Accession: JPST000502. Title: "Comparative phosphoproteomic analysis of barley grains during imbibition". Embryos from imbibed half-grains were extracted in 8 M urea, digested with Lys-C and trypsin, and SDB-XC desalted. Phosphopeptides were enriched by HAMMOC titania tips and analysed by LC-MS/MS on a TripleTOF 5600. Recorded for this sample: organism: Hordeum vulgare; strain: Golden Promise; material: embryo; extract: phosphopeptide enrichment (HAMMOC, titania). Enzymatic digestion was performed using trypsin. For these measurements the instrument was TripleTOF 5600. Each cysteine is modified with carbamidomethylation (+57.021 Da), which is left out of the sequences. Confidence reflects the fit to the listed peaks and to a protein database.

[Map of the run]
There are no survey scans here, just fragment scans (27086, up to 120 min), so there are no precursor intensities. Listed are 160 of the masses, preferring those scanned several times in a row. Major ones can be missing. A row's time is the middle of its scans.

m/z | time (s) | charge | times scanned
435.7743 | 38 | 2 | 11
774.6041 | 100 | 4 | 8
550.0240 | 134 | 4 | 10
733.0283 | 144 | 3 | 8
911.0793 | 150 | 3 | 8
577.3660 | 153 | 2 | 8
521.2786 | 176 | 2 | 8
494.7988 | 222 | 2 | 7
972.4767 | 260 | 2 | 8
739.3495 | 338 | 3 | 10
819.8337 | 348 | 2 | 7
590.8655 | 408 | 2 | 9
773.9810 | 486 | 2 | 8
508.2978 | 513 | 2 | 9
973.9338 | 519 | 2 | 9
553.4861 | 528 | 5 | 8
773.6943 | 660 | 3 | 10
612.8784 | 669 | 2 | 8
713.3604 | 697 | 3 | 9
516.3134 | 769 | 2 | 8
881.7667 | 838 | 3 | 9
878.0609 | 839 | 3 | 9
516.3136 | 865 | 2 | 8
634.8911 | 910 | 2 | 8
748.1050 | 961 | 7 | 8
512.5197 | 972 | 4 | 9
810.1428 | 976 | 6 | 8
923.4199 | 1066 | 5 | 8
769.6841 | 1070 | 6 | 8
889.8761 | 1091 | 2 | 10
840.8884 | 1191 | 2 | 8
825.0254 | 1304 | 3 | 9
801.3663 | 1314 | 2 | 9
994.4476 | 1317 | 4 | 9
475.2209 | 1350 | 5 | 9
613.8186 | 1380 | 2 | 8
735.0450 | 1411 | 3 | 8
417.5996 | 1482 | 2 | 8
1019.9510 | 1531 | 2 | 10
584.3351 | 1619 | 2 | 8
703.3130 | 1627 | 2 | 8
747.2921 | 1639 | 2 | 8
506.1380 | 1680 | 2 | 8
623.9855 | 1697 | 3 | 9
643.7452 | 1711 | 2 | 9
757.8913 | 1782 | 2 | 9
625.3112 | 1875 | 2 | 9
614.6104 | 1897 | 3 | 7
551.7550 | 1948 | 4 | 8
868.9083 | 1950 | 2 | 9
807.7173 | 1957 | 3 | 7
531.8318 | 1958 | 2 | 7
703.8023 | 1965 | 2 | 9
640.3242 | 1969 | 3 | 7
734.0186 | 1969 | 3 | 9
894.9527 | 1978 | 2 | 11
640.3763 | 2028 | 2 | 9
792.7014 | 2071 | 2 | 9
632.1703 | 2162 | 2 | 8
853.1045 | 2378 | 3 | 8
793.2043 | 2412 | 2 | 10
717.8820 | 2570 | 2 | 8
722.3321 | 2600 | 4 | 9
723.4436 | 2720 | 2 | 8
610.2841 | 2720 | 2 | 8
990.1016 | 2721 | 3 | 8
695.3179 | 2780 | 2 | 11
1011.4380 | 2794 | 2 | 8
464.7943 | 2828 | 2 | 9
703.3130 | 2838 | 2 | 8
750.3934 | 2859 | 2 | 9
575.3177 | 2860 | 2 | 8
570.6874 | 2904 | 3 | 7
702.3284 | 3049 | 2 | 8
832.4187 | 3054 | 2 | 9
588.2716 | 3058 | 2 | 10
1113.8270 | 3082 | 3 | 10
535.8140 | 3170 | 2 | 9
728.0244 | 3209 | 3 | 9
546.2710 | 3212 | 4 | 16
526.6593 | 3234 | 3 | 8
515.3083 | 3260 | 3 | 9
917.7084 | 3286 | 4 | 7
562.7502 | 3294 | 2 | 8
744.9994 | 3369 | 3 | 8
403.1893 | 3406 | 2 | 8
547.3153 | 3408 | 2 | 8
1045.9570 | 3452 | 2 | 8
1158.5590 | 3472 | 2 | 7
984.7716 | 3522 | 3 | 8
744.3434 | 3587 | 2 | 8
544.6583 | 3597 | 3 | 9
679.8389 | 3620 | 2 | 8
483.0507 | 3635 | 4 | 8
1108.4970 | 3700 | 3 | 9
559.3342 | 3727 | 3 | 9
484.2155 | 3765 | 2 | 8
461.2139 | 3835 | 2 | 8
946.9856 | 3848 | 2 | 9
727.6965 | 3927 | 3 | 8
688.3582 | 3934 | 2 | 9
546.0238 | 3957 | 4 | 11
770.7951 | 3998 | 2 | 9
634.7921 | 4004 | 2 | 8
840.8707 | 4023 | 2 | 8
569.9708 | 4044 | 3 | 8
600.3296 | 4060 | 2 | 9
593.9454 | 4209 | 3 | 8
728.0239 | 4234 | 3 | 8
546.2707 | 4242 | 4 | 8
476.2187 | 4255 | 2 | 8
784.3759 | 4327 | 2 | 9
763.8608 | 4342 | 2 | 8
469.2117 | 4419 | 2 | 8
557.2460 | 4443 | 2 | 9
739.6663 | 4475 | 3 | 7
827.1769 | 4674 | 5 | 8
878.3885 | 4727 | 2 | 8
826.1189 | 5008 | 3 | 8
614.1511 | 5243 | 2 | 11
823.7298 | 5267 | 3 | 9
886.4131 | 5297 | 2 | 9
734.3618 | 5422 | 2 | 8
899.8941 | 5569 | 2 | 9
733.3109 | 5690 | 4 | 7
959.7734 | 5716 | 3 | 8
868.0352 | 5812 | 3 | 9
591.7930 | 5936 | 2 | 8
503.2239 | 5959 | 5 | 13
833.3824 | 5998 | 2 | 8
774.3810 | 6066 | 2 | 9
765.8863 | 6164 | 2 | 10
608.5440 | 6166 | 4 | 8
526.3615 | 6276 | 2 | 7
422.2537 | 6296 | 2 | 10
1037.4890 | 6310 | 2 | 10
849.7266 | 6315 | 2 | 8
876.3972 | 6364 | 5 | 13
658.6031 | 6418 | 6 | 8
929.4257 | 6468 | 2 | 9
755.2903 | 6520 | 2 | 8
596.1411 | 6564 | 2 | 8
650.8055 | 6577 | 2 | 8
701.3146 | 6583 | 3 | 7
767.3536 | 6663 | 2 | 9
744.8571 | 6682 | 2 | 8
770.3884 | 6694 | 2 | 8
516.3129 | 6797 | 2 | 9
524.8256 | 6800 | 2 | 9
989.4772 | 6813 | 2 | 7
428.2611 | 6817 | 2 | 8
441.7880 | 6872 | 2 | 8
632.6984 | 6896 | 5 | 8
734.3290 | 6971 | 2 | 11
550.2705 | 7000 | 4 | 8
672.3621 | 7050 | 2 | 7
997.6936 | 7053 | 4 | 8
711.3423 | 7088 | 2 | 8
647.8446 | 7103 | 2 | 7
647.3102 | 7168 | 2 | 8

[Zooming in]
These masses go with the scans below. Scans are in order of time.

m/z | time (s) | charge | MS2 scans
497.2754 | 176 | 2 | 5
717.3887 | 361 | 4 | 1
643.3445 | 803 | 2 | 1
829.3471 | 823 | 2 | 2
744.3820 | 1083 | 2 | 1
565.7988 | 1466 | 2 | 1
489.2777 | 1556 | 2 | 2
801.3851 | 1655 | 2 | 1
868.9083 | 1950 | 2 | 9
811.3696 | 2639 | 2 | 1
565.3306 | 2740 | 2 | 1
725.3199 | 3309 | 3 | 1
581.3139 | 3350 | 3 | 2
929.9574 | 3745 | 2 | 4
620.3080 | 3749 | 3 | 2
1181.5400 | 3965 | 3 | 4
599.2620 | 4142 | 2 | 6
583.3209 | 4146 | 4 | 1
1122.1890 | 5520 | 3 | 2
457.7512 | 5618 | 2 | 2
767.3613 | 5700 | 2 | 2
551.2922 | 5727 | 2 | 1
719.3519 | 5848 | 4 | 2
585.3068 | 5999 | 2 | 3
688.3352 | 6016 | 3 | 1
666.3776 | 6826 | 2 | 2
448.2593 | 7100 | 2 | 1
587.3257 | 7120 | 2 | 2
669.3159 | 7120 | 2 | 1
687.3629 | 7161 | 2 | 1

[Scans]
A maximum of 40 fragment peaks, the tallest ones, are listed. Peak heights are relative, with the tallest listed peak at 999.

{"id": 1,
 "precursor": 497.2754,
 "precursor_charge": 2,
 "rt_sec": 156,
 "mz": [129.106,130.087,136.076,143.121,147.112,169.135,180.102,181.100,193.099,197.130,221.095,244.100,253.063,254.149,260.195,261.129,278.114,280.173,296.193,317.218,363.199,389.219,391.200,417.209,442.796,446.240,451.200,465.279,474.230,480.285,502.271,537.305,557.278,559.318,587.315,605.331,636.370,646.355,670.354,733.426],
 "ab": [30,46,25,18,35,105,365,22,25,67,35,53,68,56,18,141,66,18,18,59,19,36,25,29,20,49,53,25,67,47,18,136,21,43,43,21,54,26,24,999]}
Peptide candidates:
1) LM(ox)PVGYGIK (very high, 99%)
Marked peaks: 130.087 (y1-NH3), 136.076 (immonium Y), 147.112 (y1), 197.130 (b2-CH4SO), 254.149 (int PVG), 260.195 (y2), 261.129 (b2), 278.114 (int GYG), 317.218 (y3), 391.200 (int GYGI), 465.279 (precursor-CH4SO^2), 480.285 (y4), 537.305 (y5), 587.315 (int PVGYGI), 636.370 (y6), 670.354 (b7-CH4SO), 733.426 (y7)

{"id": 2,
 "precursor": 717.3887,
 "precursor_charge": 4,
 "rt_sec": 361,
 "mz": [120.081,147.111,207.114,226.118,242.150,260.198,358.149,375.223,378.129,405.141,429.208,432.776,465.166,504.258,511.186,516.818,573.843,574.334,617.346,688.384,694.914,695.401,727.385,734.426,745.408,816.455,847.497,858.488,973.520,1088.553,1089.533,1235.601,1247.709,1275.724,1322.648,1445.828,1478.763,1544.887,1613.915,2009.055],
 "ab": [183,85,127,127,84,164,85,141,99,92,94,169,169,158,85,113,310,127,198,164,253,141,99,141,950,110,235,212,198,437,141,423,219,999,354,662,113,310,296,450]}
Peptide candidates:
1) RIRPEVIPANEIGVSFDDIGALEDIK (very high, 99%)
Marked peaks: 120.081 (immonium F), 147.111 (y1), 242.150 (int IGA), 260.198 (y2), 375.223 (y3), 378.129 (int FDD), 432.776 (b7^2), 504.258 (y4), 516.818 (b9^2), 573.843 (b10^2), 617.346 (y5), 688.384 (y6), 694.914 (b12^2), 727.385 (y7-H2O), 734.426 (b6-NH3), 745.408 (y7), 816.455 (b15^2), 858.488 (y8), 973.520 (y9), 1088.553 (y10), 1235.601 (y11), 1275.724 (b11), 1322.648 (y12), 1445.828 (b13), 1478.763 (y14), 1544.887 (b14), 1613.915 (b15-H2O), 2009.055 (b18)

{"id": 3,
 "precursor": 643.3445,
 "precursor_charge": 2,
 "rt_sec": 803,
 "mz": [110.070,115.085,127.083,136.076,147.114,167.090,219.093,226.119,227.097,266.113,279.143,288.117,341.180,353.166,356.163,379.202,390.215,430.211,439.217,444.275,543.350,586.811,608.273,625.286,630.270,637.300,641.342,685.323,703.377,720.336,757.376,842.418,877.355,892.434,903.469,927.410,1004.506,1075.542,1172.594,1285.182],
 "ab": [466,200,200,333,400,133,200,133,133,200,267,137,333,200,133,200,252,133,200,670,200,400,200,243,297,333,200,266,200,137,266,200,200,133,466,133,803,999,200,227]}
Peptide candidates:
1) IPATAECVPSIK (very high, 99%)
Marked peaks: 147.114 (y1), 341.180 (int PATA), 444.275 (y4), 543.350 (y5), 586.811 (y11^2), 703.377 (y6), 842.418 (b8), 903.469 (y8), 1004.506 (y9), 1075.542 (y10), 1172.594 (y11)

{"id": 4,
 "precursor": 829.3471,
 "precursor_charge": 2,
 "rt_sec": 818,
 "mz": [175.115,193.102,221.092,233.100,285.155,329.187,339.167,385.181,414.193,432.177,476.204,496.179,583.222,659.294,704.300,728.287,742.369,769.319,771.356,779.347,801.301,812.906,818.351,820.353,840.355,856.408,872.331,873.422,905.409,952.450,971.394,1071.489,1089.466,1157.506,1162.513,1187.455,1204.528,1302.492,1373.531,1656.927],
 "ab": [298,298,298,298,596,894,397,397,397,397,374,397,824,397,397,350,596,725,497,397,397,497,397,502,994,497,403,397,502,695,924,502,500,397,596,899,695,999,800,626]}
Peptide candidates:
1) GNIADSEMASVSS(ph)PGR (high, 85%)
2) GNIADSEMASVS(ph)SPGR (very low, 15%)
Localization is not certain.
Marked peaks, assuming the first: 175.115 (y1), 285.155 (b3), 329.187 (y3), 339.167 (b4-NH3), 414.193 (int NIAD), 496.179 (y4), 583.222 (y5), 742.369 (y8-H3PO4), 769.319 (y7), 801.301 (b8-NH3), 820.353 (precursor-H2O^2), 840.355 (y8), 872.331 (b9-NH3), 873.422 (y9-H3PO4), 971.394 (y9), 1162.513 (b12), 1187.455 (y11), 1204.528 (y12-H3PO4), 1302.492 (y12), 1373.531 (y13)

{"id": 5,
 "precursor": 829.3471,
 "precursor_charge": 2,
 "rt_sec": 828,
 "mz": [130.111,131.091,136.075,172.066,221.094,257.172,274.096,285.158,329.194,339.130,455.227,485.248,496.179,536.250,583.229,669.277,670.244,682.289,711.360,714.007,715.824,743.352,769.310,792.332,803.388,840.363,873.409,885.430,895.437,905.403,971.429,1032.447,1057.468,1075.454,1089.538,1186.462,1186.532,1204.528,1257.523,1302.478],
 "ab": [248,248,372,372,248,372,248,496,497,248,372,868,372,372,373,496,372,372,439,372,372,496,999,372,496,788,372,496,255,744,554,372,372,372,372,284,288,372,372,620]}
The same precursor as scan 4 and at about the same time. Shared peaks include scan 4's b3, y3, y5, y7, y8 and y12.
Peptide candidates:
1) GNIADSEMASVSS(ph)PGR (high, 95%)
Marked peaks: 285.158 (b3), 329.194 (y3), 485.248 (y5-H3PO4), 583.229 (y5), 669.277 (b7-H2O), 682.289 (y6), 769.310 (y7), 792.332 (y15-NH3^2), 840.363 (y8), 873.409 (y9-H3PO4), 1057.468 (b11-H2O), 1075.454 (b11), 1204.528 (y12-H3PO4), 1302.478 (y12)

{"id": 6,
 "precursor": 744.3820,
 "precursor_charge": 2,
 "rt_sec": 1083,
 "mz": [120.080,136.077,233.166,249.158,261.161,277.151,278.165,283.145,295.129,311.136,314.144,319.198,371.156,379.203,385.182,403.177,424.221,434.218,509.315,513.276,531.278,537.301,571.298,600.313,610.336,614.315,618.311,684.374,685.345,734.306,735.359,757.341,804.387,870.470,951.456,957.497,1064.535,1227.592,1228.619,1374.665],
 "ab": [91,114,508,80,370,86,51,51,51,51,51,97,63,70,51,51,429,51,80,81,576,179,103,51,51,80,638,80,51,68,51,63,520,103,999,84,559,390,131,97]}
Peptide candidates:
1) IFYIFWSPDTAK (very high, 99%)
Marked peaks: 120.080 (immonium F), 136.077 (immonium Y), 233.166 (a2), 261.161 (b2), 283.145 (int FY-CO), 311.136 (int FY), 319.198 (y3), 424.221 (b3), 434.218 (y4), 509.315 (a4), 513.276 (y5-H2O), 531.278 (y5), 537.301 (b4), 614.315 (y10^2), 618.311 (y6), 684.374 (b5), 804.387 (y7), 870.470 (b6), 951.456 (y8), 957.497 (b7), 1064.535 (y9), 1227.592 (y10), 1374.665 (y11)

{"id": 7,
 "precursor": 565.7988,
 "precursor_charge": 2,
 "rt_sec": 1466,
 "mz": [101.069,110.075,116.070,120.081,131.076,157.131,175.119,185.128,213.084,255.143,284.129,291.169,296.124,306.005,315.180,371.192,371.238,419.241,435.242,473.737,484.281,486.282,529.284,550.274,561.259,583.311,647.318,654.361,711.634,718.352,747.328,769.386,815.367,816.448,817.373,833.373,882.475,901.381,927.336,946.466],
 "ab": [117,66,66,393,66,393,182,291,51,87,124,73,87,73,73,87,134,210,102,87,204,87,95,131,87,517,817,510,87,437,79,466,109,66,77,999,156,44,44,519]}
Peptide candidates:
1) ALIDAPDM(ox)IR (very high, 99%)
Marked peaks: 157.131 (a2), 175.119 (y1), 185.128 (b2), 371.238 (y3-CH4SO), 435.242 (y3), 473.737 (y8^2), 484.281 (b5), 550.274 (y4), 647.318 (y5), 654.361 (y6-CH4SO), 718.352 (y6), 769.386 (y7-CH4SO), 815.367 (y7-H2O), 833.373 (y7), 946.466 (y8)

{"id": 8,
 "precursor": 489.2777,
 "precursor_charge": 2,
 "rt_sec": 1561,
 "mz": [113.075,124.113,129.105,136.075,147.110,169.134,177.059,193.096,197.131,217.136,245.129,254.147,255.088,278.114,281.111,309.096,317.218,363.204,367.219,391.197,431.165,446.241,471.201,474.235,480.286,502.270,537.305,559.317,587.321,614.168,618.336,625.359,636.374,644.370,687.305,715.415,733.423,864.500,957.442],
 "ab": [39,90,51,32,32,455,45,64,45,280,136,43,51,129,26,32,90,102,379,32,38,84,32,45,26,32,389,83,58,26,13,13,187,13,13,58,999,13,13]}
Relative to scan 1, this peptide measures about 16.00 Da lighter. Shared peaks include scan 1's y1, y3, y4, y5, y6 and y7. Shifted by that mass: scan 1's b2 to 245.129.
Peptide candidates:
1) LMPVGYGIK (very high, 99%)
Marked peaks: 136.075 (immonium Y), 147.110 (y1), 217.136 (a2), 245.129 (b2), 278.114 (int GYG), 317.218 (y3), 367.219 (y7^2), 391.197 (int GYGI), 474.235 (int PVGYG), 480.286 (y4), 537.305 (y5), 587.321 (int PVGYGI), 636.374 (y6), 733.423 (y7)

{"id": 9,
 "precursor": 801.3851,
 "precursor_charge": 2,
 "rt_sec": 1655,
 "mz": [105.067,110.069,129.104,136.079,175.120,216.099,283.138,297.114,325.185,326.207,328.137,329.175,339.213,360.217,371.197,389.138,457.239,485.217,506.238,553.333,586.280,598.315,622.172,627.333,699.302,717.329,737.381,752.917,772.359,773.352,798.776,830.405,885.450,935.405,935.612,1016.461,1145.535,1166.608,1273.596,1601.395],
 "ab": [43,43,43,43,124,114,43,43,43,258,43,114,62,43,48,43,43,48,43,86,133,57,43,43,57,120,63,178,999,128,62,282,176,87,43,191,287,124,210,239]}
Peptide candidates:
1) SQLQEMIPEQQDR (very high, 99%)
Marked peaks: 175.120 (y1), 216.099 (b2), 371.197 (int LQE), 457.239 (b4), 586.280 (b5), 699.302 (b6-H2O), 717.329 (b6), 772.359 (y6), 830.405 (b7), 885.450 (y7), 1145.535 (y9), 1273.596 (y10)

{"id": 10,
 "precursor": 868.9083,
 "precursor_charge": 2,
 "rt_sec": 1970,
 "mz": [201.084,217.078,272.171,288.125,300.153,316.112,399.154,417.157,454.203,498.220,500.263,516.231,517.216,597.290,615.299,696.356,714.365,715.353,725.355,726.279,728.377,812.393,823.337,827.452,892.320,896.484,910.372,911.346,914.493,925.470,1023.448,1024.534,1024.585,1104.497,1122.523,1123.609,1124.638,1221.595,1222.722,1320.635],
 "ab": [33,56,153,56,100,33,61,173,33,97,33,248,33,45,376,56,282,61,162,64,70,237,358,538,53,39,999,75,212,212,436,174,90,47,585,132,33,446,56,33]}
Peptide candidates:
1) TDAEVVVISPSEAS(ph)PR (high, 90%)
2) TDAEVVVISPS(ph)EASPR (very low, 5%)
Localization is not certain.
Marked peaks, assuming the first: 217.078 (b2), 272.171 (y2), 300.153 (int AEV), 316.112 (int DAE), 399.154 (b4-H2O), 417.157 (b4), 498.220 (b5-H2O), 516.231 (b5), 597.290 (b6-H2O), 615.299 (b6), 696.356 (b7-H2O), 714.365 (b7), 725.355 (y13^2), 726.279 (y6), 812.393 (y8-H3PO4), 823.337 (y7), 827.452 (b8), 896.484 (b9-H2O), 910.372 (y8), 914.493 (b9), 925.470 (y9-H3PO4), 1023.448 (y9), 1024.534 (y10-H3PO4), 1104.497 (y10-H2O), 1122.523 (y10), 1123.609 (y11-H3PO4), 1221.595 (y11), 1320.635 (y12)

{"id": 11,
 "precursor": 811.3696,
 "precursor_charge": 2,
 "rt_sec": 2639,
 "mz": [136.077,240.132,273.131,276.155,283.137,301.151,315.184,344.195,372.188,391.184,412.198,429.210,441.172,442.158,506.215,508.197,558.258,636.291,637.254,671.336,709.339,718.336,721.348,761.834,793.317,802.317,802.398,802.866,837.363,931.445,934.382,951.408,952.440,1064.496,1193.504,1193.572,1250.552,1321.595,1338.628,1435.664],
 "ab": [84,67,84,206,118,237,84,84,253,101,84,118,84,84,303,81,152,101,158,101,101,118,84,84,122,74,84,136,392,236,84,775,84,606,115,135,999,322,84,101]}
Peptide candidates:
1) VSNAGELNSLMDDEK (very high, 99%)
Marked peaks: 276.155 (y2), 283.137 (b3-H2O), 301.151 (b3), 344.195 (a4), 372.188 (b4), 391.184 (y3), 429.210 (b5), 506.215 (y4), 558.258 (b6), 637.254 (y5), 671.336 (b7), 718.336 (y13^2), 761.834 (y14^2), 802.866 (precursor-NH3^2), 837.363 (y7), 934.382 (y8-NH3), 951.408 (y8), 1064.496 (y9), 1250.552 (y11), 1321.595 (y12), 1435.664 (y13)

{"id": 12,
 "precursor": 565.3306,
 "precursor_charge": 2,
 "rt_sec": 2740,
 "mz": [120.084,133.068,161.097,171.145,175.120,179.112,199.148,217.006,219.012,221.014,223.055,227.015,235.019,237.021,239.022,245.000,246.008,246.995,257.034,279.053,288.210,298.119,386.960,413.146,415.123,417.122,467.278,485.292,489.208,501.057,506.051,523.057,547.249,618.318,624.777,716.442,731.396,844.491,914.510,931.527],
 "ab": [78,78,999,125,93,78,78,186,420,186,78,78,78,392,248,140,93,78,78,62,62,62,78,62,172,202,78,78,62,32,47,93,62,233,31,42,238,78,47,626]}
Peptide candidates:
1) VVSLLSNEIR (very high, 99%)
Marked peaks: 175.120 (y1), 199.148 (b2), 618.318 (y5), 731.396 (y6), 844.491 (y7), 914.510 (y8-NH3), 931.527 (y8)

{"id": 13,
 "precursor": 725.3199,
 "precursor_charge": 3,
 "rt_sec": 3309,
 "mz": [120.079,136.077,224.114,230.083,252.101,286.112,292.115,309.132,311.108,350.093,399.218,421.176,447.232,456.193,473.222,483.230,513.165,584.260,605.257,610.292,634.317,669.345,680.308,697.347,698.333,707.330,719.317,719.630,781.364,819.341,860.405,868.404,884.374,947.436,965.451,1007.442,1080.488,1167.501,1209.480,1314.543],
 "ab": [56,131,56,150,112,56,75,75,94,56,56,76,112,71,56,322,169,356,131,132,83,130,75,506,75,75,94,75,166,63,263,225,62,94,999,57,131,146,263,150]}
Peptide candidates:
1) NHGFQLYM(ox)SDPSGNYGGWK (very high, 99%)
Marked peaks: 120.079 (immonium F), 136.077 (immonium Y), 224.114 (a2), 309.132 (b3), 311.108 (int YM(ox)), 447.232 (y4), 456.193 (b4), 483.230 (y9^2), 513.165 (int YM(ox)SD), 584.260 (b5), 605.257 (b10^2), 610.292 (y5), 669.345 (a6), 680.308 (b6-NH3), 697.347 (b6), 719.317 (precursor-H2O^3), 719.630 (precursor-NH3^3), 781.364 (y7), 860.405 (b7), 868.404 (y8), 884.374 (b16-NH3^2), 947.436 (y9-H2O), 965.451 (y9), 1007.442 (b8), 1080.488 (y10), 1167.501 (y11), 1209.480 (b10), 1314.543 (y12)

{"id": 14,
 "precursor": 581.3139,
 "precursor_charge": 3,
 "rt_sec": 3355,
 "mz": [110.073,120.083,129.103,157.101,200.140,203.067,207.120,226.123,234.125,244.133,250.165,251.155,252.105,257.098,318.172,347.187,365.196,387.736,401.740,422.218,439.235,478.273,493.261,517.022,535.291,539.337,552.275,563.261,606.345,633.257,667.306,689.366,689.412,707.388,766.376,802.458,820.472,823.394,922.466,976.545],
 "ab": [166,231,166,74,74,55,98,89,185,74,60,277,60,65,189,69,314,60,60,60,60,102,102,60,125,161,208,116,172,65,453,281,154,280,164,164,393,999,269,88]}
Peptide candidates:
1) IHNIGATLVGVDSFGNK (very high, 99%)
Marked peaks: 110.073 (immonium H), 120.083 (immonium F), 129.103 (y1-H2O), 203.067 (int DS), 244.133 (y2-NH3), 318.172 (y3), 347.187 (b3-H2O), 365.196 (b3), 401.740 (b8-H2O^2), 422.218 (int HNIG), 478.273 (b4), 535.291 (b5), 552.275 (y5), 606.345 (b6), 667.306 (y6), 689.366 (y14^2), 707.388 (b7), 766.376 (y7), 802.458 (b8-H2O), 820.472 (b8), 823.394 (y8), 922.466 (y9), 976.545 (b10)

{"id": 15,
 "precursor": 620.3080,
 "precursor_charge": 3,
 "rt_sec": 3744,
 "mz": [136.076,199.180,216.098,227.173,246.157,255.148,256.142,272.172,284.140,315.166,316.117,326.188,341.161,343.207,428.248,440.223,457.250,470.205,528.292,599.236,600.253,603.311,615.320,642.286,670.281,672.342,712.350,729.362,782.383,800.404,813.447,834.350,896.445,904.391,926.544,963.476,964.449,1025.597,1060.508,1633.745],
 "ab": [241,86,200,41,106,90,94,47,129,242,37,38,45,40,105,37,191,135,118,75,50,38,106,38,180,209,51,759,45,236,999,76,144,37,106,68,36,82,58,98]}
Peptide candidates:
1) ILPWGEEAYAGGSANAPR (very high, 99%)
Marked peaks: 136.076 (immonium Y), 199.180 (a2), 216.098 (int GSA), 227.173 (b2), 255.148 (y2-NH3), 256.142 (int PW-CO), 272.172 (y2), 284.140 (int PW), 326.188 (y3-NH3), 341.161 (int PWG), 343.207 (y3), 440.223 (y4-NH3), 457.250 (y4), 470.205 (int PWGE), 528.292 (y5), 615.320 (y6), 670.281 (int PWGEEA), 672.342 (y7), 712.350 (y8-NH3), 729.362 (y8), 782.383 (y9-H2O), 800.404 (y9), 896.445 (b8), 963.476 (y10)

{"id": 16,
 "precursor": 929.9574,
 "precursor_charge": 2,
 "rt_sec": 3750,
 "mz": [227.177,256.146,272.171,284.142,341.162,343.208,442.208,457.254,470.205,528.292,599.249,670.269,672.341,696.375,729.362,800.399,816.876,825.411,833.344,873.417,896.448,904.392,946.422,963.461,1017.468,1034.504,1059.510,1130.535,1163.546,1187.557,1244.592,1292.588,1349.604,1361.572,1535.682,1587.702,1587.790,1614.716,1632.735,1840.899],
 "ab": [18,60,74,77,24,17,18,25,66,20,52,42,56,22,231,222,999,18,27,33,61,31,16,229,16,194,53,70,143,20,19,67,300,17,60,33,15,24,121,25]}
Same neutral mass as scan 15, at another charge and at about the same time. Shared peaks include that scan's y2, y3, y4, y5, y7, y8, y9 and y10.
Peptide candidates:
1) ILPWGEEAYAGGSANAPR (very high, 99%)
Marked peaks: 227.177 (b2), 272.171 (y2), 341.162 (int PWG), 343.208 (y3), 457.254 (y4), 470.205 (int PWGE), 528.292 (y5), 599.249 (int PWGEE), 672.341 (y7), 696.375 (b6), 729.362 (y8), 800.399 (y9), 816.876 (y16^2), 825.411 (b7), 873.417 (y17^2), 896.448 (b8), 946.422 (y10-NH3), 963.461 (y10), 1017.468 (y11-NH3), 1034.504 (y11), 1059.510 (b9), 1130.535 (b10), 1163.546 (y12), 1187.557 (b11), 1244.592 (b12), 1292.588 (y13), 1349.604 (y14), 1535.682 (y15), 1614.716 (y16-H2O), 1632.735 (y16)

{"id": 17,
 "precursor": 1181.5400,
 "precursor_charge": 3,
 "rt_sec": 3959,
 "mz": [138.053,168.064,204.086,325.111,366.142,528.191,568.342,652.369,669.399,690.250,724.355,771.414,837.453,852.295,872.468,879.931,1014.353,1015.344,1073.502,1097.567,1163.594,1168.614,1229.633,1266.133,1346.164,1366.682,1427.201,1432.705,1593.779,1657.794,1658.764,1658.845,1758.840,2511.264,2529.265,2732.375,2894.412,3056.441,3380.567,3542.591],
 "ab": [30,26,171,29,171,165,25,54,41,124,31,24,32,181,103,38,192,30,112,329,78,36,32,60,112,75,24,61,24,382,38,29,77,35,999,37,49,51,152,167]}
Peptide candidates:
1) VAVAN(HexNAc2Hex5)ITPGSM(ox)TAPYLNTQSFK (high, 90%)
Marked peaks: 138.053 (HexNAc fragment), 168.064 (HexNAc-2H2O), 204.086 (HexNAc), 366.142 (HexHexNAc), 528.191 (Hex2HexNAc), 568.342 (b6), 652.369 (b7-NH3), 669.399 (b7), 724.355 (y6), 837.453 (y7), 879.931 (y16^2), 1073.502 (Y5^3), 1097.567 (y9), 1163.594 (Y0^2), 1168.614 (y10), 1229.633 (b13), 1366.682 (Y2^2), 1657.794 (y15), 1758.840 (y16), 2529.265 (Y1), 2732.375 (Y2), 2894.412 (Y3), 3056.441 (Y4)

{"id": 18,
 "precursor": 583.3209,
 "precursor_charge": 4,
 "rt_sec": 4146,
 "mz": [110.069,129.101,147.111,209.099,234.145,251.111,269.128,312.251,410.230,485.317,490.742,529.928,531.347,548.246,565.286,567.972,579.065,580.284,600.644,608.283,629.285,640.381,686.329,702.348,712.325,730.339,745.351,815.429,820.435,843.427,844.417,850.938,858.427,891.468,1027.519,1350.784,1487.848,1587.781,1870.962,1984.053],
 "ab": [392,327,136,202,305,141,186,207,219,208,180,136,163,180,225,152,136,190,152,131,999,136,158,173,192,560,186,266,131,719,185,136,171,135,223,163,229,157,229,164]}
Peptide candidates:
1) ERVEDTLHAHRNELVALLSK (very high, 98%)
Marked peaks: 110.069 (immonium H), 129.101 (y1-H2O), 147.111 (y1), 234.145 (y2), 269.128 (b2-NH3), 490.742 (b8^2), 529.928 (b13^3), 531.347 (y5), 579.065 (precursor-NH3^4), 600.644 (b15^3), 629.285 (b5), 640.381 (y11^2), 702.348 (a6), 712.325 (b6-H2O), 730.339 (b6), 815.429 (a7), 843.427 (b7), 850.938 (b14^2), 891.468 (b15-H2O^2), 1350.784 (y12), 1487.848 (y13), 1587.781 (b13), 1870.962 (b16), 1984.053 (b17)

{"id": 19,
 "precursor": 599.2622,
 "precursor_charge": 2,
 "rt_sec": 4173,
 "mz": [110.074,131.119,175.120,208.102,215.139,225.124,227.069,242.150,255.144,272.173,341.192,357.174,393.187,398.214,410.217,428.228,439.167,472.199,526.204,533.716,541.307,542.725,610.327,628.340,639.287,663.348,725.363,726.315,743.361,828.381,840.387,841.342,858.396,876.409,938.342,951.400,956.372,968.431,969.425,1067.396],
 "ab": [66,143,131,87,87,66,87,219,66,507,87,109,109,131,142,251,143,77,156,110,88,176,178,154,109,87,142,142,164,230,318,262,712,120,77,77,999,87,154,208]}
Peptide candidates:
1) IQDDSISS(ph)PR (very high, 99%)
Marked peaks: 175.120 (y1), 225.124 (b2-NH3), 242.150 (b2), 255.144 (y2-NH3), 272.173 (y2), 341.192 (y3-H3PO4), 357.174 (b3), 428.228 (y4-H3PO4), 439.167 (y3), 472.199 (b4), 526.204 (y4), 533.716 (y9-H2O^2), 541.307 (y5-H3PO4), 542.725 (y9^2), 628.340 (y6-H3PO4), 639.287 (y5), 726.315 (y6), 743.361 (y7-H3PO4), 828.381 (b8-H3PO4), 841.342 (y7), 858.396 (y8-H3PO4), 956.372 (y8), 1067.396 (y9-NH3)

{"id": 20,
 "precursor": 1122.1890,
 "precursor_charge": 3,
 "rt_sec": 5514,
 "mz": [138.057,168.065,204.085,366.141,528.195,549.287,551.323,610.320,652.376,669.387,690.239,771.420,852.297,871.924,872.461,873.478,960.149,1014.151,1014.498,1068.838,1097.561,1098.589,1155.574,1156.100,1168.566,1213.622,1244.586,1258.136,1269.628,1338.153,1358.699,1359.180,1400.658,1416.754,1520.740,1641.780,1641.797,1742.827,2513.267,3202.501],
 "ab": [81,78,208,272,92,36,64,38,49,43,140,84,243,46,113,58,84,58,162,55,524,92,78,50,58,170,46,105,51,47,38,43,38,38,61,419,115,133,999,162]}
Peptide candidates:
1) VAVAN(HexNAc2Hex4)ITPGSMTAPYLNTQSFK (high, 90%)
Marked peaks: 138.057 (HexNAc fragment), 168.065 (HexNAc-2H2O), 204.085 (HexNAc), 366.141 (HexHexNAc), 528.195 (Hex2HexNAc), 549.287 (y9^2), 551.323 (b6-NH3), 610.320 (y5), 652.376 (b7-NH3), 669.387 (b7), 871.924 (y16^2), 960.149 (Y3^3), 1014.151 (Y4^3), 1097.561 (y9), 1155.574 (Y0^2), 1213.622 (b13), 1269.628 (y11), 1358.699 (Y2^2), 1520.740 (Y4^2), 1641.797 (y15), 1742.827 (y16), 2513.267 (Y1), 3202.501 (Y5)

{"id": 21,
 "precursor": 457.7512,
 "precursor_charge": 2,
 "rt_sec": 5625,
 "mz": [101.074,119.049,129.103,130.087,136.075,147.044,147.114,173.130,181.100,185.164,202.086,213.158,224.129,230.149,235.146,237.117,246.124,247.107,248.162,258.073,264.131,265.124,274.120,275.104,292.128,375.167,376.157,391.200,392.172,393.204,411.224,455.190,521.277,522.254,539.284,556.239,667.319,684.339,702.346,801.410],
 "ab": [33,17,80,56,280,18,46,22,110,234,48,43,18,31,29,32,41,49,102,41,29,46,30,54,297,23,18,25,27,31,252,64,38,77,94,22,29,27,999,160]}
Peptide candidates:
1) LVYQYTK (very high, 99%)
Marked peaks: 129.103 (y1-H2O), 130.087 (y1-NH3), 136.075 (immonium Y), 147.114 (y1), 185.164 (a2), 213.158 (b2), 230.149 (y2-H2O), 248.162 (y2), 292.128 (int YQ), 391.200 (int VYQ), 411.224 (y3), 455.190 (int YQY), 521.277 (y4-H2O), 522.254 (y4-NH3), 539.284 (y4), 556.239 (int YQYT), 684.339 (y5-H2O), 702.346 (y5), 801.410 (y6)

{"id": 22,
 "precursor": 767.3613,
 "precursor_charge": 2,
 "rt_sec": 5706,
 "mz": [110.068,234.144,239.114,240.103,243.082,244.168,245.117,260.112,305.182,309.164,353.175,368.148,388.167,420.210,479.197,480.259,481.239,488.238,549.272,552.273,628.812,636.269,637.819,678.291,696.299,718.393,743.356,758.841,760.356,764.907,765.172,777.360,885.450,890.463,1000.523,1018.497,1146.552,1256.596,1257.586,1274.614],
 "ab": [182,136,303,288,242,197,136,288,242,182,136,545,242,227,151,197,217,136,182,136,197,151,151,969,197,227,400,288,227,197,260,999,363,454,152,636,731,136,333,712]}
Peptide candidates:
1) MQQQQLVEEDASK (very high, 99%)
Marked peaks: 234.144 (y2), 243.082 (b2-NH3), 305.182 (y3), 388.167 (b3), 420.210 (y4), 628.812 (y11-H2O^2), 637.819 (y11^2), 678.291 (y6), 758.841 (precursor-NH3^2), 777.360 (y7), 890.463 (y8), 1018.497 (y9), 1146.552 (y10), 1256.596 (y11-H2O), 1257.586 (y11-NH3), 1274.614 (y11)

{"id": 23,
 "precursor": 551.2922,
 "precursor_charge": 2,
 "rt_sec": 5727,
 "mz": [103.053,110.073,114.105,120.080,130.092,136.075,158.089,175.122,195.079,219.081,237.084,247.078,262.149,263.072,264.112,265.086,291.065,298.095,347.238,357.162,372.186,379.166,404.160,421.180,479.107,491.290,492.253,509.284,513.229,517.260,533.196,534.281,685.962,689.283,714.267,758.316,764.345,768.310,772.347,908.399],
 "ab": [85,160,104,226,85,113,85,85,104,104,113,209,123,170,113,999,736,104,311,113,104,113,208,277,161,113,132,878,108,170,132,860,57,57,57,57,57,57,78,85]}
Peptide candidates: unassigned

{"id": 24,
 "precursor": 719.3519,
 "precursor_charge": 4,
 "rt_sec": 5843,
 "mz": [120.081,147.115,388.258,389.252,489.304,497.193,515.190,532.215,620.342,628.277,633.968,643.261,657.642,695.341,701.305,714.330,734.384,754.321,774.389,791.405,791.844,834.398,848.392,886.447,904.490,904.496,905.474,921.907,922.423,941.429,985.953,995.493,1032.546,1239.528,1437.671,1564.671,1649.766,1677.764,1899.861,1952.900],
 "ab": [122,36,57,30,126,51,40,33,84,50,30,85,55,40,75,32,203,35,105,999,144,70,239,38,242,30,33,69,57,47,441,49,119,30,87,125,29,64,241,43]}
Peptide candidates:
1) ETAGTHDADRGQQGTGLFGALGNMTGAIK (high, 90%)
Marked peaks: 120.081 (immonium F), 147.115 (y1), 388.258 (y4), 489.304 (y5), 620.342 (y6), 633.968 (b19^3), 657.642 (b20^3), 695.341 (b21^3), 714.330 (b22^3), 734.384 (y7), 754.321 (b15-H2O^2), 774.389 (y8-NH3), 791.405 (y8), 791.844 (b16^2), 848.392 (b17^2), 904.490 (y9), 921.907 (b18^2), 941.429 (b19-H2O^2), 985.953 (b20^2), 1032.546 (y11), 1239.528 (b12), 1564.671 (b16-H2O), 1677.764 (b17-H2O), 1899.861 (b19), 1952.900 (b20-H2O)

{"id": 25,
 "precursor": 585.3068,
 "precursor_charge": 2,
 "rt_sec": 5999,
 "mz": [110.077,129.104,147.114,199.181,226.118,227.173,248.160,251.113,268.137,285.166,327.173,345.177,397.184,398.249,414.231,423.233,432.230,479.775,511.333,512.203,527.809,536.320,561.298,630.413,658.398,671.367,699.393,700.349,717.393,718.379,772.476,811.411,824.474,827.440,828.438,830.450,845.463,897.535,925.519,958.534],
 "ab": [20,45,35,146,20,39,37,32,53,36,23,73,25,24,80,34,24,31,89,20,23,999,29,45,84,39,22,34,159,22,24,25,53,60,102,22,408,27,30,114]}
Peptide candidates:
1) LIQRFPS(ph)TK (high, 95%)
Marked peaks: 147.114 (y1), 199.181 (a2), 227.173 (b2), 248.160 (y2), 285.166 (int QR), 398.249 (int IQR), 414.231 (y4-H3PO4), 423.233 (y7-H3PO4^2), 432.230 (int QRF), 479.775 (y8-H3PO4^2), 511.333 (b4), 512.203 (y4), 536.320 (precursor-H3PO4^2), 561.298 (y5-H3PO4), 658.398 (b5), 717.393 (y6-H3PO4), 824.474 (b7-H3PO4), 845.463 (y7-H3PO4), 925.519 (b8-H3PO4), 958.534 (y8-H3PO4)

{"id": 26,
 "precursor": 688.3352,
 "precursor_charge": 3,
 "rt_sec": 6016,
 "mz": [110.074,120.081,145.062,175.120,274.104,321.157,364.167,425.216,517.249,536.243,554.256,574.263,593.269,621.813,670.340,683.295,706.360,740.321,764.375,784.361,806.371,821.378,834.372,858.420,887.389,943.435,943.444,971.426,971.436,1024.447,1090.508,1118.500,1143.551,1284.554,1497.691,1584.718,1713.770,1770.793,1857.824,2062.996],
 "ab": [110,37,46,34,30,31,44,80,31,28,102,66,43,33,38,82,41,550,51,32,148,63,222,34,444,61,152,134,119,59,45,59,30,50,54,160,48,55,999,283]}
Peptide candidates:
1) VTVHHFHGNNVDLGTACGK (high, 85%)
Marked peaks: 110.074 (immonium H), 120.081 (immonium F), 364.167 (y3), 536.243 (y5), 593.269 (y6), 621.813 (b11^2), 706.360 (y7), 764.375 (b14^2), 806.371 (b15-NH3^2), 821.378 (y8), 858.420 (b7), 1143.551 (b10), 2062.996 (precursor)

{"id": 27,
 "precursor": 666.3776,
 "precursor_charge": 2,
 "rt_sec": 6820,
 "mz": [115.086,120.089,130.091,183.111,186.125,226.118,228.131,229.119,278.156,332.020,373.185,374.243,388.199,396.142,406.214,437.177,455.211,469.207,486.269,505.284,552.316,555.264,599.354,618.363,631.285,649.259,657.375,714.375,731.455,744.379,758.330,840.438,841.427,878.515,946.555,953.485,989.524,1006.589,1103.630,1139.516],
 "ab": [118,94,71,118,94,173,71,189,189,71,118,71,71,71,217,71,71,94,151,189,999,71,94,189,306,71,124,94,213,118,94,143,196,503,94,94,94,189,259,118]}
Peptide candidates:
1) LDPQFLLVQMK (high, 90%)
Marked peaks: 226.118 (int PQ), 229.119 (b2), 278.156 (y2), 373.185 (int PQF), 374.243 (int FLL), 388.199 (y3-H2O), 406.214 (y3), 486.269 (int PQFL), 505.284 (y4), 552.316 (y9^2), 599.354 (int PQFLL), 618.363 (y5), 657.375 (precursor-H2O^2), 714.375 (b6), 731.455 (y6), 878.515 (y7), 1006.589 (y8), 1103.630 (y9)

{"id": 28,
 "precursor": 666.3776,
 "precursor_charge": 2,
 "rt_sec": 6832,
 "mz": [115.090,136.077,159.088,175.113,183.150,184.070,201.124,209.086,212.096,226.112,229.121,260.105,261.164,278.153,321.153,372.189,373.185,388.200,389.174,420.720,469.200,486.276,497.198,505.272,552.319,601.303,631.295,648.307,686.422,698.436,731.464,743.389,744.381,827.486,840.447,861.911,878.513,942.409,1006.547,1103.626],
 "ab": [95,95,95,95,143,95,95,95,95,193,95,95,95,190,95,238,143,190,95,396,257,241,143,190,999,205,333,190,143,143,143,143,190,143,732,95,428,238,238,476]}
Same precursor as scan 27 and at about the same time. The peaks in common include that scan's b2, y2, y4, y7, y9 and y9^2.
Peptide candidates:
1) LDPQFLLVQMK (high, 85%)
Marked peaks: 201.124 (a2), 229.121 (b2), 278.153 (y2), 373.185 (int PQF), 388.200 (y3-H2O), 505.272 (y4), 552.319 (y9^2), 601.303 (b5), 878.513 (y7), 1103.626 (y9)

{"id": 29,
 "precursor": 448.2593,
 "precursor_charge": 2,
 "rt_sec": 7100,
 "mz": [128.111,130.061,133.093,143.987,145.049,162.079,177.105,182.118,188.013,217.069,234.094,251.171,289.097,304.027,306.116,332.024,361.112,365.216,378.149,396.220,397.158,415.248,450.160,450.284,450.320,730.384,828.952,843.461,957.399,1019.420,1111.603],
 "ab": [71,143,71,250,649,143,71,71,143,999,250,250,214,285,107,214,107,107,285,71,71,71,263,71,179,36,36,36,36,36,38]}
Peptide candidates: unidentified

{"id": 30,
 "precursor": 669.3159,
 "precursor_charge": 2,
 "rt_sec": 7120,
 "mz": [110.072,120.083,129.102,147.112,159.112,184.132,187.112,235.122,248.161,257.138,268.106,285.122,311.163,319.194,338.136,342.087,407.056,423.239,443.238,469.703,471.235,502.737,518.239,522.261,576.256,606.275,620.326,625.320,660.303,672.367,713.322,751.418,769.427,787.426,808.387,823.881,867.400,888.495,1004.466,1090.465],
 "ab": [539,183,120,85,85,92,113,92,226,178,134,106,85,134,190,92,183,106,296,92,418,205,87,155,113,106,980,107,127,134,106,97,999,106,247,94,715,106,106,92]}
Peptide candidates:
1) SVFHPGS(ph)NLATK (very high, 99%)
Marked peaks: 110.072 (immonium H), 120.083 (immonium F), 129.102 (y1-H2O), 147.112 (y1), 159.112 (a2), 248.161 (y2), 319.194 (y3), 443.238 (a4), 471.235 (b4), 502.737 (y9^2), 576.256 (y10^2), 620.326 (precursor-H3PO4^2), 625.320 (b6), 660.303 (precursor-H2O^2), 672.367 (y7-H3PO4), 713.322 (y6), 769.427 (y8-H3PO4), 808.387 (b8-H3PO4), 867.400 (y8), 1004.466 (y9), 1090.465 (b10)

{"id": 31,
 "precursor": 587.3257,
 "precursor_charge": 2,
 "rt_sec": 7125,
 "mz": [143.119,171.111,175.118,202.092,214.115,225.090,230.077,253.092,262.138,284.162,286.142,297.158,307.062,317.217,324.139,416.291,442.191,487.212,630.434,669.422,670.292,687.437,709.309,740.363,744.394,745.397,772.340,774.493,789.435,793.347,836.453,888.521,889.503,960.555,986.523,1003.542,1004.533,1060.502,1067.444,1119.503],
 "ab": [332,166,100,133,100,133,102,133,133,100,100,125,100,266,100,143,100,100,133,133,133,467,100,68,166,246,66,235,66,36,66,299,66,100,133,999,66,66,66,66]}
Peptide candidates:
1) AVDNSGTIVGIK (high, 90%)
Marked peaks: 143.119 (a2), 171.111 (b2), 230.077 (int DN), 286.142 (b3), 317.217 (y3), 416.291 (y4), 487.212 (b5), 669.422 (y7-H2O), 687.437 (y7), 740.363 (b8-H2O), 888.521 (y9), 986.523 (y10-NH3), 1003.542 (y10)

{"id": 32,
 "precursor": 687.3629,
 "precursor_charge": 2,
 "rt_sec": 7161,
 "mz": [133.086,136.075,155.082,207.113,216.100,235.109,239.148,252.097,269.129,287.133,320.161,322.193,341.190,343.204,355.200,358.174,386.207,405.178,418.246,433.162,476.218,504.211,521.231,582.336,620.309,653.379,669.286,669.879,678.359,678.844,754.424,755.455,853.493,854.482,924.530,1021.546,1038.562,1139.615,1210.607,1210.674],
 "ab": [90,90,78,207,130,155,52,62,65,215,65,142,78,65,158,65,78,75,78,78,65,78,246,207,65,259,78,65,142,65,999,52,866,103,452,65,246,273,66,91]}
Peptide candidates:
1) YATNAVTAFIFR (very high, 99%)
Marked peaks: 136.075 (immonium Y), 207.113 (a2), 235.109 (b2), 287.133 (int ATN), 320.161 (int TAF), 322.193 (y2), 358.174 (int ATNA), 418.246 (y3-NH3), 504.211 (b5-NH3), 521.231 (b5), 582.336 (y4), 620.309 (b6), 653.379 (y5), 678.359 (precursor-H2O^2), 678.844 (precursor-NH3^2), 754.424 (y6), 853.493 (y7), 924.530 (y8), 1021.546 (y9-NH3), 1038.562 (y9), 1139.615 (y10), 1210.674 (y11)

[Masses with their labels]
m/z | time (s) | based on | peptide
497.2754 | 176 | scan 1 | LM(ox)PVGYGIK
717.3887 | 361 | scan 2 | RIRPEVIPANEIGVSFDDIGALEDIK
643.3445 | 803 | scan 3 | IPATAECVPSIK
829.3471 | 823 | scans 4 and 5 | GNIADSEMASVSS(ph)PGR
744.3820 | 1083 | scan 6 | IFYIFWSPDTAK
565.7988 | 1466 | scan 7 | ALIDAPDM(ox)IR
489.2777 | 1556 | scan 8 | LMPVGYGIK
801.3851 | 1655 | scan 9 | SQLQEMIPEQQDR
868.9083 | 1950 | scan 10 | TDAEVVVISPSEAS(ph)PR (site uncertain)
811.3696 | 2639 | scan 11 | VSNAGELNSLMDDEK
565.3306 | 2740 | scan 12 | VVSLLSNEIR
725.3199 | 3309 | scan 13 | NHGFQLYM(ox)SDPSGNYGGWK
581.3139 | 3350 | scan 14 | IHNIGATLVGVDSFGNK
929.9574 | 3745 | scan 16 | ILPWGEEAYAGGSANAPR
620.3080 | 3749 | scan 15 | ILPWGEEAYAGGSANAPR
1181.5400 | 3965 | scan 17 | VAVAN(HexNAc2Hex5)ITPGSM(ox)TAPYLNTQSFK
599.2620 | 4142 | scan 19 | IQDDSISS(ph)PR
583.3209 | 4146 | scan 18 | ERVEDTLHAHRNELVALLSK
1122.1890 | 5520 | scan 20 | VAVAN(HexNAc2Hex4)ITPGSMTAPYLNTQSFK
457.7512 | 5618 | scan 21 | LVYQYTK
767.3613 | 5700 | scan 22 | MQQQQLVEEDASK
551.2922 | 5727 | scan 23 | not assigned
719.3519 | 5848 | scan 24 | ETAGTHDADRGQQGTGLFGALGNMTGAIK
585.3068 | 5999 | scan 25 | LIQRFPS(ph)TK
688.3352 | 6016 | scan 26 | VTVHHFHGNNVDLGTACGK
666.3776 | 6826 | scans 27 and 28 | LDPQFLLVQMK
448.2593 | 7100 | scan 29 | not assigned
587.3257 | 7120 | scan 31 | AVDNSGTIVGIK
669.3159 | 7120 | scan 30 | SVFHPGS(ph)NLATK
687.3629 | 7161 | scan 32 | YATNAVTAFIFR